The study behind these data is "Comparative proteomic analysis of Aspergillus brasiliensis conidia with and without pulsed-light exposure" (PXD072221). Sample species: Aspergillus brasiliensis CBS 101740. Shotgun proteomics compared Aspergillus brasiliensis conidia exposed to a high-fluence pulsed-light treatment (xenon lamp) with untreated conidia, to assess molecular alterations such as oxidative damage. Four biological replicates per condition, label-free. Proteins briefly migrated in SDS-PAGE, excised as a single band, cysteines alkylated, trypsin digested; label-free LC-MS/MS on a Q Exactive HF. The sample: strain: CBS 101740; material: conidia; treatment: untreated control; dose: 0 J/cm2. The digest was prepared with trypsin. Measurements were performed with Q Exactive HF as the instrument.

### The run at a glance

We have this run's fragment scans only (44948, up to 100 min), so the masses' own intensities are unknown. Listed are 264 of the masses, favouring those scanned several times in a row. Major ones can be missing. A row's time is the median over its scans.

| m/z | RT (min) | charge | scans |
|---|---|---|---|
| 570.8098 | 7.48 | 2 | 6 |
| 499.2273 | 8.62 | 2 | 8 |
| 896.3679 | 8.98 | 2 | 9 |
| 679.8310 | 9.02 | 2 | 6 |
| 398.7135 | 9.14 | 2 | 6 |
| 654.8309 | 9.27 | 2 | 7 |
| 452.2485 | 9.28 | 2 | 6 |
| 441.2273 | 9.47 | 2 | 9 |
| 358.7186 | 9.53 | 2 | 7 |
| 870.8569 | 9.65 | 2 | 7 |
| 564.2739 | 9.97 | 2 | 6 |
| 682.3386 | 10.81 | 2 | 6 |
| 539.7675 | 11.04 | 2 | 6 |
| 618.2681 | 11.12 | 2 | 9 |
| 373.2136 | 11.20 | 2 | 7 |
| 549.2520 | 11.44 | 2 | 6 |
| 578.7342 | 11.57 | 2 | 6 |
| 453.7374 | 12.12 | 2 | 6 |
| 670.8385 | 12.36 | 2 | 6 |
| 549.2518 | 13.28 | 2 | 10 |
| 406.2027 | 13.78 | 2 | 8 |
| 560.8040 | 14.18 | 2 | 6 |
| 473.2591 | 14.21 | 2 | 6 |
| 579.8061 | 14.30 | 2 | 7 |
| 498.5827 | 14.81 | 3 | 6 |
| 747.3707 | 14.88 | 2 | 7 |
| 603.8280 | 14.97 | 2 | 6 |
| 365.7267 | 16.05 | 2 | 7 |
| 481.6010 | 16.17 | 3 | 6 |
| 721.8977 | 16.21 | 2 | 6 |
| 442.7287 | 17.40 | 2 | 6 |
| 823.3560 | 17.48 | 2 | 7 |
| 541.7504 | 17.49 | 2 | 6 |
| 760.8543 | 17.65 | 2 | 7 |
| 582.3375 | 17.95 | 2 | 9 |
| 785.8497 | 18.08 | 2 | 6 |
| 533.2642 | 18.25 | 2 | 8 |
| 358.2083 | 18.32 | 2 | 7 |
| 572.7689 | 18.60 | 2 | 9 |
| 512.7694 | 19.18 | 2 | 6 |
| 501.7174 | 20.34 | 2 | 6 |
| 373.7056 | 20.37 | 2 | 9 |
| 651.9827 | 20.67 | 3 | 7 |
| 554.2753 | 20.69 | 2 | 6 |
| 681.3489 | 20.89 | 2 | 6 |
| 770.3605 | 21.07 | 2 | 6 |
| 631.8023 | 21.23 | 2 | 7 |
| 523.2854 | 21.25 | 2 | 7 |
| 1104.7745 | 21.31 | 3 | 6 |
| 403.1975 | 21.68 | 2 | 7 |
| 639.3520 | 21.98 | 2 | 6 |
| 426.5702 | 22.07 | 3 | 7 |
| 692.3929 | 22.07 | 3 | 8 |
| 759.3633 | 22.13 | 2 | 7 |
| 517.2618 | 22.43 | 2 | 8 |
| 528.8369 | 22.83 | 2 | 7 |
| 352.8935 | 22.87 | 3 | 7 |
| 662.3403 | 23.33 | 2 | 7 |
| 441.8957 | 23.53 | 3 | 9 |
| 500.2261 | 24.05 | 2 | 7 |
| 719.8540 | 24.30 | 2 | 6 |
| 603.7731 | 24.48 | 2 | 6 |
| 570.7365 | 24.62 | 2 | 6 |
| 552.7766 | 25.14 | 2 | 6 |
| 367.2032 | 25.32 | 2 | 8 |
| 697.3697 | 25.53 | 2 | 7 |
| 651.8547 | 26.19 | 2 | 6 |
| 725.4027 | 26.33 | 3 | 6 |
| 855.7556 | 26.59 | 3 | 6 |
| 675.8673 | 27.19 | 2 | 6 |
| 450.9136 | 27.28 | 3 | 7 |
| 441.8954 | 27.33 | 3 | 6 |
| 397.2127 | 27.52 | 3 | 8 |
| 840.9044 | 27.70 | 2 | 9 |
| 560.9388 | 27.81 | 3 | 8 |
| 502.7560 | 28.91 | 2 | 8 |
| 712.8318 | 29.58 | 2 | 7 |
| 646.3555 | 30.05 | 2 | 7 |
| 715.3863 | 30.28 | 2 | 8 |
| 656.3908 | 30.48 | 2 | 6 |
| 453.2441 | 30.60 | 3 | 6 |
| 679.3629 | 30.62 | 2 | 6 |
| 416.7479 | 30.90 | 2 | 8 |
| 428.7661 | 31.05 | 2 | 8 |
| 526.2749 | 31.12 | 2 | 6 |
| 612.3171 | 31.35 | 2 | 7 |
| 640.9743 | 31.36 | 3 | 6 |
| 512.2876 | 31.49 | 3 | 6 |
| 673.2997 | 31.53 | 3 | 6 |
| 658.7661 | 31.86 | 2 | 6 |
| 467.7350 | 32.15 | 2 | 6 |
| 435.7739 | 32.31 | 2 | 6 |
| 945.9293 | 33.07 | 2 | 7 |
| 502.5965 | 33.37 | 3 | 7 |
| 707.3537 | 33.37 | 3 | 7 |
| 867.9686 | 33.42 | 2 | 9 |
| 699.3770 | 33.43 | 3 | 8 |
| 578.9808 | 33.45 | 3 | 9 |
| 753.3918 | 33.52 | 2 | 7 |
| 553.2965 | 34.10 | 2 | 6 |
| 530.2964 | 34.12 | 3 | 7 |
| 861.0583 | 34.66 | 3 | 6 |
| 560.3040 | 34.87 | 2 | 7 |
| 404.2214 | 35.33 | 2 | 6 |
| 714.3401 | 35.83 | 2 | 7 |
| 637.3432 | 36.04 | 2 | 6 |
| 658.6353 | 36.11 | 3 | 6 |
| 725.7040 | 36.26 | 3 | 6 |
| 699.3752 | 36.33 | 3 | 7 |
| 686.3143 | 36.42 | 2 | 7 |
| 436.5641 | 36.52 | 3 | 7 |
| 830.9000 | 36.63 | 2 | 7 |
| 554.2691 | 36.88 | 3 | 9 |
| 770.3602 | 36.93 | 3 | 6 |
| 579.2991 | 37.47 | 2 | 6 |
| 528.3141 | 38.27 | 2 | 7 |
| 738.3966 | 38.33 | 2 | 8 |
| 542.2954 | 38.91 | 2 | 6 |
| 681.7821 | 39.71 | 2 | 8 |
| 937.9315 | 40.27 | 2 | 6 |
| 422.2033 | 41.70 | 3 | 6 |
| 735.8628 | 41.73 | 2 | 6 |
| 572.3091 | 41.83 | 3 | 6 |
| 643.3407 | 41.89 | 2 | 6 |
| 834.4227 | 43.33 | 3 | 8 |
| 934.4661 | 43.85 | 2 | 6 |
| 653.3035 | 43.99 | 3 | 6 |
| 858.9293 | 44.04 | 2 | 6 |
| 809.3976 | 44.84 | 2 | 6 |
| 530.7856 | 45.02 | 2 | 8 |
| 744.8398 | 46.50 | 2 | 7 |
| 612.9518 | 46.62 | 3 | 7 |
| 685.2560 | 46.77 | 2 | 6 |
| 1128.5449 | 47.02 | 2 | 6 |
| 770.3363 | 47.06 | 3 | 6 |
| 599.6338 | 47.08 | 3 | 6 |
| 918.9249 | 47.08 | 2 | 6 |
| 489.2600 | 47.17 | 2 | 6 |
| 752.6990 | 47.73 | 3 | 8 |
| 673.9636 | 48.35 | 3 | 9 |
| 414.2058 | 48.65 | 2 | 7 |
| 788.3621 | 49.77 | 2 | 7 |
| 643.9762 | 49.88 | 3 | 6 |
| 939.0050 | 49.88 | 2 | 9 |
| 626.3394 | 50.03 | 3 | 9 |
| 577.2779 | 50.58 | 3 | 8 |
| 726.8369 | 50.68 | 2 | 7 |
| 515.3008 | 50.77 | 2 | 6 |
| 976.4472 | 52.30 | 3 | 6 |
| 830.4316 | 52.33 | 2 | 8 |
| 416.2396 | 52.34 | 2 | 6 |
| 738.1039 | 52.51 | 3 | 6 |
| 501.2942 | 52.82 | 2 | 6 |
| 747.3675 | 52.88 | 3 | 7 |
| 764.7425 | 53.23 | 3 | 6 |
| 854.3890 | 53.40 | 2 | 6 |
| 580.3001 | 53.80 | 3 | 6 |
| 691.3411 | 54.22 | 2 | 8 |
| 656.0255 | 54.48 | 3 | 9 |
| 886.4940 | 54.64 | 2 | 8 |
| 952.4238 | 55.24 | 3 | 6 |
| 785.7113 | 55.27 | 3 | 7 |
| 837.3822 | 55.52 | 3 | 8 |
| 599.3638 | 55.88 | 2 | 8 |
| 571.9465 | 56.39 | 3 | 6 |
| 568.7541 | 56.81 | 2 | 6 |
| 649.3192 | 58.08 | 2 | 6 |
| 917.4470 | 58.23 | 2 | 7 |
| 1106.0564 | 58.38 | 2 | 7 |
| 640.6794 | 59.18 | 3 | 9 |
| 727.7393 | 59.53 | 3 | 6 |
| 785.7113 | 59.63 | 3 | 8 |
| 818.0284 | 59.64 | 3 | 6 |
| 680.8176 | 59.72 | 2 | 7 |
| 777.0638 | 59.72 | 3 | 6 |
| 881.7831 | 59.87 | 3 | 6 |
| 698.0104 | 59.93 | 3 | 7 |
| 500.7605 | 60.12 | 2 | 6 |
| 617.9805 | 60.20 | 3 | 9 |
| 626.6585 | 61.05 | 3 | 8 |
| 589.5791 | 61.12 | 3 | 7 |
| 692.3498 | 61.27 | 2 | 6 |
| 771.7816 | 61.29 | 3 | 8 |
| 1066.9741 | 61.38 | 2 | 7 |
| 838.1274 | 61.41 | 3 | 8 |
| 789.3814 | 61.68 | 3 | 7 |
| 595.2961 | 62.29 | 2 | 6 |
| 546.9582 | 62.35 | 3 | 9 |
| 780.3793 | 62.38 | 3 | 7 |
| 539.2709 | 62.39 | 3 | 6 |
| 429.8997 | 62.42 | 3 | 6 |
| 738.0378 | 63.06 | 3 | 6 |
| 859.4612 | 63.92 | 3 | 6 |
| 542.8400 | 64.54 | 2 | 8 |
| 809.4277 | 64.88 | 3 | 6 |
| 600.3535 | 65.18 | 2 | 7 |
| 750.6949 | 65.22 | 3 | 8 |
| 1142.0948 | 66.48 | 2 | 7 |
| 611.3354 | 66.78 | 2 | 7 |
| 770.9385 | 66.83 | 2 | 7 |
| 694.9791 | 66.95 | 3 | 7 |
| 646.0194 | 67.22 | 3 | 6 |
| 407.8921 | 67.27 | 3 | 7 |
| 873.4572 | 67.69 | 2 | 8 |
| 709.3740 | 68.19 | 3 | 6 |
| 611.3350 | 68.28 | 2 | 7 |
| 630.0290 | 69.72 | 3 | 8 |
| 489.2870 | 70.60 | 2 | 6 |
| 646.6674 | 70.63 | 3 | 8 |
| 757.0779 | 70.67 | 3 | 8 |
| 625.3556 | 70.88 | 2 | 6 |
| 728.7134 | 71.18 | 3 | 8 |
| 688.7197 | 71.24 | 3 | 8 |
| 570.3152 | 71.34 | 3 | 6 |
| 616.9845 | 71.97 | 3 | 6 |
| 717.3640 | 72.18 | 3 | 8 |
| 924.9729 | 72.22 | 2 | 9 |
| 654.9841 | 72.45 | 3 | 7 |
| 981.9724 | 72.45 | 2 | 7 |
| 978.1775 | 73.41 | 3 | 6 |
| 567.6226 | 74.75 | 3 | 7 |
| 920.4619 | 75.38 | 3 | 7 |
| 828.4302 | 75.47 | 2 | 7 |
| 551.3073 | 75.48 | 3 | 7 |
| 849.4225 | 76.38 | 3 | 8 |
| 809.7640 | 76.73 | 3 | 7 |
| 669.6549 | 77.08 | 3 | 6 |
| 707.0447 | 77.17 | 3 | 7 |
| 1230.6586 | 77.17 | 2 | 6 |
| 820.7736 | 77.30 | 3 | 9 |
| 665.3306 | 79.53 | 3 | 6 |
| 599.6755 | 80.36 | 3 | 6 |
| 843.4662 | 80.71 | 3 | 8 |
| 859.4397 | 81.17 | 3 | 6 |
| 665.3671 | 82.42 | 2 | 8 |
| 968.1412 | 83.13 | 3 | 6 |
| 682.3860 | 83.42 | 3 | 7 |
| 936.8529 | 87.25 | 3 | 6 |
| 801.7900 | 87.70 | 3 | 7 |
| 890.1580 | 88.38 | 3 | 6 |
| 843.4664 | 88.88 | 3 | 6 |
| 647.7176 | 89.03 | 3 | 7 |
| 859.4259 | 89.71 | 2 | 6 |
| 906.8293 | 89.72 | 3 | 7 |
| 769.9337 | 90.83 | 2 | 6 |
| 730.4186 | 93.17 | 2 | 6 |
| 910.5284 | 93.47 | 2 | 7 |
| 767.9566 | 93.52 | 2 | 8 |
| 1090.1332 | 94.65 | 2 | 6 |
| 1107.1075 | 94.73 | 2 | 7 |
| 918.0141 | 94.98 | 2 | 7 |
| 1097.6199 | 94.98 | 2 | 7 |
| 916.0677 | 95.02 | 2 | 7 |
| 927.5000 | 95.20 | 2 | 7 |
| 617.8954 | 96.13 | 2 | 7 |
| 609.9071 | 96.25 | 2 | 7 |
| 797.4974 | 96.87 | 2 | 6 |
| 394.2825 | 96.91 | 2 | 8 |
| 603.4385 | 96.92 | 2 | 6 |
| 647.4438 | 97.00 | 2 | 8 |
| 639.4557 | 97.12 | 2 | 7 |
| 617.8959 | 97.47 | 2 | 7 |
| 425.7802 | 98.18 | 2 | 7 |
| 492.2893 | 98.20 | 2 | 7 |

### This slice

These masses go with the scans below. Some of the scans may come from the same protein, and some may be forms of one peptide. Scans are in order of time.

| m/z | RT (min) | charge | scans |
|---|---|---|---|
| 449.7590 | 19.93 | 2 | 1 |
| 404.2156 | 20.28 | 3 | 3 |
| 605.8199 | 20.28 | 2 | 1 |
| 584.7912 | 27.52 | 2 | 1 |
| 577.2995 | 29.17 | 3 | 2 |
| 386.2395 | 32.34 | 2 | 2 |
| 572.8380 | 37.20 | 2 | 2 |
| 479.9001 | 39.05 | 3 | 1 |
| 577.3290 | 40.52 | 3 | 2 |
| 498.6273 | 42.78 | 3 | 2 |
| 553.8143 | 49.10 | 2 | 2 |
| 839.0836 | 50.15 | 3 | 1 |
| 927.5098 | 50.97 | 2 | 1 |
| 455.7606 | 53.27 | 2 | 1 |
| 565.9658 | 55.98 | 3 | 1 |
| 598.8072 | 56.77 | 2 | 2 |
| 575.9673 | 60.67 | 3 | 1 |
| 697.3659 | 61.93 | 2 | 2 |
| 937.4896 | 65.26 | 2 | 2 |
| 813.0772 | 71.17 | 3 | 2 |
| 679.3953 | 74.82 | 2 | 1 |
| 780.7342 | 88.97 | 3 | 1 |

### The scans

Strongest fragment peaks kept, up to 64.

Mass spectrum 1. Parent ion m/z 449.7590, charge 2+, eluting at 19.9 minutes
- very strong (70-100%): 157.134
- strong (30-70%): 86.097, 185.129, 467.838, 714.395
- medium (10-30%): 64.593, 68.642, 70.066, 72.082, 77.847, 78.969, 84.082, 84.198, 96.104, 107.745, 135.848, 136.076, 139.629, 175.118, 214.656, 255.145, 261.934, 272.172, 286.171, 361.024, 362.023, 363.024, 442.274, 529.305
Ion assignments: 70.066 immonium P, 86.097 immonium L/I, 157.134 a2, 175.118 y1, 185.129 b2, 255.145 y2-NH3, 272.172 y2, 442.274 y4, 529.305 y5, 714.395 y7
Top candidate: AIANSGLPR (firm, 99%)

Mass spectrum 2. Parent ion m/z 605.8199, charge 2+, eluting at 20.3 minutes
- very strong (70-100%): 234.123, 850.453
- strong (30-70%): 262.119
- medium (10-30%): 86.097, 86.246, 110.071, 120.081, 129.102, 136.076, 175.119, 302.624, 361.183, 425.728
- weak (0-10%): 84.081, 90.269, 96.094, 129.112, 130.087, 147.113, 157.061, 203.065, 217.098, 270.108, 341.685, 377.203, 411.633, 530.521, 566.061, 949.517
Ion assignments: 86.097 immonium L/I, 110.071 immonium H, 120.081 immonium F, 129.112 immonium R, 175.119 y1, 234.123 a2, 262.119 b2, 341.685 y5^2+, 361.183 b3, 377.203 y6^2+, 425.728 y7^2+, 850.453 y7, 949.517 y8
Top candidate: NFVPAHEQIR (firm, 99%)

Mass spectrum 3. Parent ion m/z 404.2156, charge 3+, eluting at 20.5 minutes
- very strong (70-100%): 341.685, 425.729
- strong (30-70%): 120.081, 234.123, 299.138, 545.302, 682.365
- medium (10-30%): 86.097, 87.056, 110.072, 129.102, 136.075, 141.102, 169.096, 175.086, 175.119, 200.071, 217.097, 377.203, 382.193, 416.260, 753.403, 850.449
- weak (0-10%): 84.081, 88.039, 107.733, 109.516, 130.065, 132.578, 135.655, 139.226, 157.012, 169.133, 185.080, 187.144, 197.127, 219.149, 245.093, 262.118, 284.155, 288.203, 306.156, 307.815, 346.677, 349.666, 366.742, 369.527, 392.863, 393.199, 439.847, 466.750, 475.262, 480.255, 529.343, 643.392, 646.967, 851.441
The same neutral mass as scan 2, at another charge and at about the same time. Shared peaks include that scan's b2, y1, y5^2+, y6^2+, y7 and y7^2+.
Ion assignments: 86.097 immonium L/I, 87.056 a1, 110.072 immonium H, 120.081 immonium F, 141.102 internal-PA-CO, 169.096 internal-PA, 169.133 internal-VP-CO, 175.119 y1, 197.127 internal-VP, 234.123 a2, 245.093 b2-NH3, 262.118 b2, 284.155 y7^3+, 288.203 y2, 306.156 internal-PAH, 341.685 y5^2+, 377.203 y6^2+, 416.260 y3, 425.729 y7^2+, 466.750 y8-NH3^2+, 475.262 y8^2+, 545.302 y4, 682.365 y5, 753.403 y6, 850.449 y7
Top candidate: NFVPAHEQIR (firm, 99%)

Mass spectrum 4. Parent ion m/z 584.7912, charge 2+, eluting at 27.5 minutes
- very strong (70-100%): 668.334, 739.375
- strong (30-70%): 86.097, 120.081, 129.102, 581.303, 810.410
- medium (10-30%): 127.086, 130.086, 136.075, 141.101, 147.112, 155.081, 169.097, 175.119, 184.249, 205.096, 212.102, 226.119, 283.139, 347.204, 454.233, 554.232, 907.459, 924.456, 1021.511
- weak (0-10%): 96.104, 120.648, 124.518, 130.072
Ion assignments: 120.081 immonium F, 127.086 internal-GP-CO, 136.075 immonium Y, 141.101 internal-PA-CO, 155.081 internal-GP, 169.097 internal-PA, 175.119 y1, 205.096 b2, 212.102 internal-GGP, 226.119 internal-GPA, 283.139 internal-GGPA, 347.204 y3, 454.233 y9^2+, 581.303 y5, 668.334 y6, 739.375 y7, 810.410 y8, 907.459 y9, 1021.511 y11
Top candidate: FGGPAASAYATR (firm, 99%)

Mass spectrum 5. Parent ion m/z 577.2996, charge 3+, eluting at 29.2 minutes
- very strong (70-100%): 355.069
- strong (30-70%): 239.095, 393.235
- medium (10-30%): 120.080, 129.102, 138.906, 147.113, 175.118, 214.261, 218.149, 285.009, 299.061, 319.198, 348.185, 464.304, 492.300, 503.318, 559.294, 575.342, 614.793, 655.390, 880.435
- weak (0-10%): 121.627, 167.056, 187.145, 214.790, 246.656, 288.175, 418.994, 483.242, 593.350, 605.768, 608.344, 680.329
Ion assignments: 120.080 b2-NH3^2+, 129.102 y1-H2O, 147.113 y1, 218.149 y2, 246.656 b4^2+, 288.175 b5-H2O^2+, 319.198 y3, 393.235 b3, 483.242 b8^2+, 492.300 b4, 503.318 y5, 575.342 b5-H2O, 593.350 b5, 880.435 y8
Top candidate: RVHVTQEDFDLATAK (firm, 99%)

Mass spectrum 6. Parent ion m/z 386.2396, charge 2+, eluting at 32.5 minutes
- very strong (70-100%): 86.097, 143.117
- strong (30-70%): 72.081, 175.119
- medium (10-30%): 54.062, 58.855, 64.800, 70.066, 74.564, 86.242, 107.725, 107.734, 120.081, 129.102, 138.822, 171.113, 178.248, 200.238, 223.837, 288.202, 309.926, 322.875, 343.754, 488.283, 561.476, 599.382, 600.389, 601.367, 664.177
Ion assignments: 72.081 immonium V, 86.097 immonium L/I, 143.117 a2, 171.113 b2, 175.119 y1, 288.202 y2, 488.283 y4, 601.367 y5
Top candidate: AVLEALR (good, 90%)

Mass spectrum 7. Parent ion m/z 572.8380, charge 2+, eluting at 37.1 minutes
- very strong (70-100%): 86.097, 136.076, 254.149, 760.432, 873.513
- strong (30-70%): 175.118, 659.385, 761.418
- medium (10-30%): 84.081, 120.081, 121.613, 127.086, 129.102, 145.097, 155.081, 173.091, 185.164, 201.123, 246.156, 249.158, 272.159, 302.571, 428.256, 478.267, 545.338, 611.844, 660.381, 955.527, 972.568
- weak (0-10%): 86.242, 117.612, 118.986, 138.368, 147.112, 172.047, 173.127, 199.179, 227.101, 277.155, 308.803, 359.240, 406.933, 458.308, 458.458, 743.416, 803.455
Ion assignments: 86.097 immonium L/I, 145.097 a2, 155.081 b2-H2O, 173.091 b2, 173.127 internal-TV-CO, 175.118 y1, 201.123 internal-TV, 246.156 y2, 254.149 b3-H2O, 272.159 b3, 359.240 y3, 428.256 y8-H2O^2+, 458.308 y4, 545.338 y5, 659.385 y6, 743.416 y7-NH3, 760.432 y7, 873.513 y8, 972.568 y9
Top candidate: ATVLTNSVIAR (firm, 99%)

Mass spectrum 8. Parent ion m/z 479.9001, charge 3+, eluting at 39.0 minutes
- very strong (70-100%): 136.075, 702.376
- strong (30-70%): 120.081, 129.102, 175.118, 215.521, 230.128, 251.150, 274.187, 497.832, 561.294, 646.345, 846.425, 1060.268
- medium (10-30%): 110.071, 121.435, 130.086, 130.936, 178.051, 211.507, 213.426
Ion assignments: no ion series assigned
Top candidate: not identified

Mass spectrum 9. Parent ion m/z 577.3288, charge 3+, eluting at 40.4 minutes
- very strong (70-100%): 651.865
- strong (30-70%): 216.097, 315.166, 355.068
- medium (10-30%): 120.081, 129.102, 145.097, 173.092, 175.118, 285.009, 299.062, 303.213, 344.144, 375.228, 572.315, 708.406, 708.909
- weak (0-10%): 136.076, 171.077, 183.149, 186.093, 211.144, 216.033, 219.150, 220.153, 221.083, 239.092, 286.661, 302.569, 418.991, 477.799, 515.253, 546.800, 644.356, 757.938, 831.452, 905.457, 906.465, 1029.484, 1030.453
Ion assignments: 175.118 y1, 183.149 internal-IP-CO, 211.144 internal-IP, 216.097 b2, 315.166 b3, 344.144 internal-VED, 375.228 y6^2+, 546.800 y9^2+, 651.865 y11^2+, 708.406 y12^2+, 708.909 y12^2+ M+1, 757.938 y13^2+
Top candidate: TNVIPIVEDARHPLR (good, 90%)

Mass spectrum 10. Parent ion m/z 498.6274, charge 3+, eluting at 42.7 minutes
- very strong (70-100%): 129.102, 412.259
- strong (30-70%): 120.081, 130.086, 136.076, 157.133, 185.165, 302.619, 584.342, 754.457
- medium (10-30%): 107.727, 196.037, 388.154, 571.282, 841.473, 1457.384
Ion assignments: 129.102 y1-H2O, 130.086 y1-NH3, 185.165 a2, 412.259 y4, 584.342 y6, 754.457 y8, 841.473 y9
Top candidate: VIAAAQVSGITAPPAK (good, 90%)

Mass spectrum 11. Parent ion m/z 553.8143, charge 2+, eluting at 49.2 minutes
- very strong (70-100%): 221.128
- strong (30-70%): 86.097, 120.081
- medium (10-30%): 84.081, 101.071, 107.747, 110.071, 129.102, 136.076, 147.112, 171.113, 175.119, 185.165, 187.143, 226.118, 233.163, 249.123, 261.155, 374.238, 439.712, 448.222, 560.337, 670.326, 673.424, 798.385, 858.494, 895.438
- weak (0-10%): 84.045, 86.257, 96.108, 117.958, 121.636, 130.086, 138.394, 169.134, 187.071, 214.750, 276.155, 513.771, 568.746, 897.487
Ion assignments: 84.045 immonium Q-NH3, 84.081 immonium K-NH3, 86.097 immonium L/I, 101.071 immonium Q, 120.081 immonium F, 129.102 y1-H2O, 130.086 y1-NH3, 147.112 y1, 171.113 internal-IG, 221.128 a2, 249.123 b2, 261.155 y3, 374.238 y4, 560.337 y6, 673.424 y7, 858.494 y9
Top candidate: TFGQLSVIGGK (firm, 99%)

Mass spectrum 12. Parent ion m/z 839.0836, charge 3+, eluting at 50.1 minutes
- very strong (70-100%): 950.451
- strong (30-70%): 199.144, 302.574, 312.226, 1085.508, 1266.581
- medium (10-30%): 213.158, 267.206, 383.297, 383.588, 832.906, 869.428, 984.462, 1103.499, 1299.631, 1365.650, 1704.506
Ion assignments: 869.428 y8, 984.462 y9, 1085.508 y10, 1299.631 y12
Top candidate: VDIDDSKTATGITLTDGTQYTATK (tentative, 60%)

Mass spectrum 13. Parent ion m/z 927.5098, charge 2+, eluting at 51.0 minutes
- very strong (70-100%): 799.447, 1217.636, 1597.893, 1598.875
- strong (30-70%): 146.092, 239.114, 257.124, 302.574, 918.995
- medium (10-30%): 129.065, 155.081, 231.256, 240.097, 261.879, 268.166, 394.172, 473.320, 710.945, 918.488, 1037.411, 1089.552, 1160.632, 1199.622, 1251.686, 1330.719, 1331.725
Ion assignments: 155.081 internal-PG, 239.114 b2-H2O, 240.097 b2-NH3, 257.124 b2, 268.166 internal-PGL, 394.172 b4-NH3, 473.320 y4, 799.447 y15^2+, 918.488 precursor-H2O^2+, 918.995 precursor-NH3^2+, 1160.632 y10, 1199.622 y11-H2O, 1217.636 y11, 1330.719 y12, 1331.725 y12 M+1, 1597.893 y15
Top candidate: QQPGLLGTTENELGLRK (good, 90%)

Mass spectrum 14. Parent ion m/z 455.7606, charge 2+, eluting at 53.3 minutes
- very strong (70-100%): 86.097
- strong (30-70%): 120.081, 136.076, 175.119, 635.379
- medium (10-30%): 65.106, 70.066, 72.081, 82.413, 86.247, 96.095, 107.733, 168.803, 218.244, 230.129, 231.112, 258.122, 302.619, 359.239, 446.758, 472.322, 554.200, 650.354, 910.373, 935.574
Ion assignments: 86.097 immonium L/I, 120.081 immonium F, 136.076 immonium Y, 175.119 y1, 258.122 b2-H2O, 359.239 y3, 446.758 precursor-H2O^2+, 472.322 y4, 635.379 y5
Top candidate: QFYLALR (firm, 98%)

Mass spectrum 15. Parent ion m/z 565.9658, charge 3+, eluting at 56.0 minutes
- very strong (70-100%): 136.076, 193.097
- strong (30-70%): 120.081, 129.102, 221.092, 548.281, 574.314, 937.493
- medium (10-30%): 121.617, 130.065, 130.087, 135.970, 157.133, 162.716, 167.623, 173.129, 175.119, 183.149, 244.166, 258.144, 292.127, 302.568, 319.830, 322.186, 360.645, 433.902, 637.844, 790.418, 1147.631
Ion assignments: 120.081 immonium F, 136.076 immonium Y, 175.119 y1, 193.097 a2, 221.092 b2, 258.144 internal-LGS, 292.127 b3, 322.186 y2, 548.281 y4, 574.314 y9^2+, 790.418 y6, 937.493 y7, 1147.631 y9
Top candidate: GYALGSPLFNKPEFR (firm, 99%)

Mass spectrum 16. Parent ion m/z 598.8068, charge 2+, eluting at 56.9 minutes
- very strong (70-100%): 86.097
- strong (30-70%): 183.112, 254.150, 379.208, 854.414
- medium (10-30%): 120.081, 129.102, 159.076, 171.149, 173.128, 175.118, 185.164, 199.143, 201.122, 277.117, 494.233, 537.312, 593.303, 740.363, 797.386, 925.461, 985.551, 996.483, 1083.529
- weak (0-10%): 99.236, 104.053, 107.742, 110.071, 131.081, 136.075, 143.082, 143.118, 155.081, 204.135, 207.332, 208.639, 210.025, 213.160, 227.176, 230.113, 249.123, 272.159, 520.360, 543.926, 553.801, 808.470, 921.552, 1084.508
Ion assignments: 86.097 immonium L/I, 120.081 immonium F, 131.081 internal-SA-CO, 143.082 internal-AA, 159.076 internal-SA, 173.128 a2, 175.118 y1, 183.112 b2-H2O, 201.122 b2, 230.113 internal-SAA, 254.150 b3-H2O, 272.159 b3, 379.208 y3, 494.233 y4, 593.303 y5, 740.363 y6, 797.386 y7, 854.414 y8, 925.461 y9, 996.483 y10, 1083.529 y11
Top candidate: ISAAGGFVDFGR (firm, 99%)

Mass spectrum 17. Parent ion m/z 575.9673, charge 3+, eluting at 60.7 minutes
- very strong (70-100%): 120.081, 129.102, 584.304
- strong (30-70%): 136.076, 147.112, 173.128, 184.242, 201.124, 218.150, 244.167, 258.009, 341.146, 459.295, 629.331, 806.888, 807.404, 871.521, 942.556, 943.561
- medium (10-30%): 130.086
Ion assignments: 129.102 y1-H2O, 130.086 y1-NH3, 147.112 y1, 173.128 a2, 201.124 b2, 218.150 y2, 459.295 y4, 806.888 y15^2+, 871.521 y8, 942.556 y9, 943.561 y9 M+1
Top candidate: ISMEDAHAAILDLQAK (good, 90%)

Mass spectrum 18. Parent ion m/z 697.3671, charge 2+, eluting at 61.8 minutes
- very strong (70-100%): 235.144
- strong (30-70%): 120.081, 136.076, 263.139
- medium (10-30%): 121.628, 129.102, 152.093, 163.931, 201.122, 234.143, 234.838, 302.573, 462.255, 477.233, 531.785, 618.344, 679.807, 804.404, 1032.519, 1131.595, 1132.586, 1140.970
Ion assignments: 129.102 y1-H2O, 136.076 immonium Y, 201.122 internal-IS, 234.143 y2, 235.144 a2, 263.139 b2, 462.255 y4, 477.233 b4, 618.344 y6, 804.404 y8, 1032.519 y10, 1131.595 y11
Top candidate: YVVDIADGVDISK (firm, 99%)

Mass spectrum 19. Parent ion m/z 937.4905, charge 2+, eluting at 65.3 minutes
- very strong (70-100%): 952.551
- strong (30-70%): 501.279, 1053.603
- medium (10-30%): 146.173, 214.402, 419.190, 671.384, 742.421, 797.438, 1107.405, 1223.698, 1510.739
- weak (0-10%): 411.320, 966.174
Ion assignments: 501.279 y5, 671.384 y7, 742.421 y8, 952.551 y10, 1053.603 y11, 1223.698 y13
Top candidate: SVDTTM[+15.9949]GLTPLAGLPGATR (good, 90%)

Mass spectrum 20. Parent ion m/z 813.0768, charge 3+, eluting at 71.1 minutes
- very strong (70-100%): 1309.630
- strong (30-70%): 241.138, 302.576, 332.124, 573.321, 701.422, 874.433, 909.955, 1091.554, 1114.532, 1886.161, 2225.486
Ion assignments: 332.124 b3-H2O, 573.321 y5, 701.422 y6, 874.433 y16^2+, 909.955 y17^2+, 1309.630 y12
Top candidate: EGYGVIAPDLLGYGDTDKPTDLK (tentative, 60%)

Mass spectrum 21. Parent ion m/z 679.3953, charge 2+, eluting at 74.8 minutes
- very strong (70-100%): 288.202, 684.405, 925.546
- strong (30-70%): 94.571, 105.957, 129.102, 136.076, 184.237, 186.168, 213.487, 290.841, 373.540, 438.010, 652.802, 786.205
Ion assignments: 129.102 a2, 136.076 immonium Y, 288.202 y2, 684.405 y6, 925.546 y8
Top candidate: GVLYQLPLADIR (good, 90%)

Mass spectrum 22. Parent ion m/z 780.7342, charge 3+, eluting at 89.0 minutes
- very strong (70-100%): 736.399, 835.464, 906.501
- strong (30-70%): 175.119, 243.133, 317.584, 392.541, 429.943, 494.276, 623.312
Ion assignments: 175.119 y1, 243.133 internal-LE, 494.276 y4, 623.312 y5, 736.399 y6, 835.464 y7, 906.501 y8
Top candidate: M[+15.9949]SEQLLEASDLSLAVLETAFR at M+1 (good, 90%)

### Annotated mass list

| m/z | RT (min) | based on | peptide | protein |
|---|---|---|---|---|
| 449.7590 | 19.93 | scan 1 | AIANSGLPR | D-xylose reductase [NAD(P)H] (A0A1L9UCW6) |
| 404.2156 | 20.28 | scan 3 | NFVPAHEQIR | Formate dehydrogenase (A0A1L9UBY3) |
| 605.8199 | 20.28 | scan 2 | NFVPAHEQIR | Formate dehydrogenase (A0A1L9UBY3) |
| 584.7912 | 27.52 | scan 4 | FGGPAASAYATR | K Homology domain-containing protein (A0A1L9V1K4) |
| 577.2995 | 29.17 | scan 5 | RVHVTQEDFDLATAK | 26S proteasome regulatory subunit 8 homolog (A0A1L9UYZ9) |
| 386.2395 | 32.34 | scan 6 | AVLEALR | D-xylose reductase [NAD(P)H] (A0A1L9UCW6) |
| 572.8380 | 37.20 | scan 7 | ATVLTNSVIAR | Glucose-methanol-choline oxidoreductase N-terminal domain-containing protein (A0A1L9V1G5) |
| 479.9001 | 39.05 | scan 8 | no label | - |
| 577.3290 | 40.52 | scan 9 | TNVIPIVEDARHPLR | rRNA 2'-O-methyltransferase fibrillarin (A0A1L9URY4) |
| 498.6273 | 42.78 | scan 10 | VIAAAQVSGITAPPAK | Probable acetate kinase (A0A1L9UX41) |
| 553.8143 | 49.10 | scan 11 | TFGQLSVIGGK | hydroxyacylglutathione hydrolase (A0A1L9V054) |
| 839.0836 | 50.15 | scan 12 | VDIDDSKTATGITLTDGTQYTATK (uncertain) | Glucose-methanol-choline oxidoreductase N-terminal domain-containing protein (A0A1L9V1G5), if the peptide is right |
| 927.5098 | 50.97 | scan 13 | QQPGLLGTTENELGLRK | Formate dehydrogenase (A0A1L9UBY3) |
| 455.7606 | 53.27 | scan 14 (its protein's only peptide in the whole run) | QFYLALR | Nucleoporin Nup133/Nup155-like N-terminal domain-containing protein (A0A1L9UIL5) (rests on one peptide) |
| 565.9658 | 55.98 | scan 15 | GYALGSPLFNKPEFR | Glucose-methanol-choline oxidoreductase N-terminal domain-containing protein (A0A1L9V1G5) |
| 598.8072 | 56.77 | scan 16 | ISAAGGFVDFGR | Protein phosphatase 2C homolog 2 (A0A1L9UQQ7) |
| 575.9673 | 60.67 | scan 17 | ISMEDAHAAILDLQAK | Protein phosphatase 2C homolog 2 (A0A1L9UQQ7) |
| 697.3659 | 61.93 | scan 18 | YVVDIADGVDISK | 26S proteasome regulatory subunit 8 homolog (A0A1L9UYZ9) |
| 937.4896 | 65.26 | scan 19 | SVDTTM[+15.9949]GLTPLAGLPGATR | Probable acetate kinase (A0A1L9UX41) |
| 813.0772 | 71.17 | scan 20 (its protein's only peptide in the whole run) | EGYGVIAPDLLGYGDTDKPTDLK (uncertain) | AB hydrolase-1 domain-containing protein (A0A1L9UQZ2), if the peptide is right (rests on one peptide) |
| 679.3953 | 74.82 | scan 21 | GVLYQLPLADIR | Dipeptidyl-peptidase V (A0A1L9UIV7) |
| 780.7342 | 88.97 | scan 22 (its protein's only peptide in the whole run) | M[+15.9949]SEQLLEASDLSLAVLETAFR at M+1 | Nucleoporin Nup133/Nup155-like N-terminal domain-containing protein (A0A1L9UIL5) (rests on one peptide) |

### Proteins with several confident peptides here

- Scans 1 and 6: 2 peptides of D-xylose reductase [NAD(P)H] (ASPBRDRAFT_45858, A0A1L9UCW6). These scans cover residues 37-43 and 64-72 of its 282 residues.
- Scans 2, 3 and 13: 2 peptides of Formate dehydrogenase (ASPBRDRAFT_132104, A0A1L9UBY3). These scans cover residues 71-87 and 192-201 of its 419 residues.
- Scans 5 and 18: 2 peptides of 26S proteasome regulatory subunit 8 homolog (ASPBRDRAFT_114682, A0A1L9UYZ9). These scans cover residues 78-90 and 358-372 of its 389 residues.
- Scans 7 and 15: 2 peptides of Glucose-methanol-choline oxidoreductase N-terminal domain-containing protein (ASPBRDRAFT_37016, A0A1L9V1G5). These scans cover residues 207-217 and 302-316 of its 535 residues. Scan 12 may belong here too.
- Scans 10 and 19: 2 peptides of Probable acetate kinase (ASPBRDRAFT_51827, A0A1L9UX41). These scans cover residues 29-44 and 228-246 of its 417 residues.
- Scans 14 and 22: 2 peptides of Nucleoporin Nup133/Nup155-like N-terminal domain-containing protein (ASPBRDRAFT_196990, A0A1L9UIL5). These scans cover residues 745-765 and 1165-1171 of its 1345 residues.
- Scans 16 and 17: 2 peptides of Protein phosphatase 2C homolog 2 (ASPBRDRAFT_29204, A0A1L9UQQ7). These scans cover residues 6-21 and 157-168 of its 403 residues.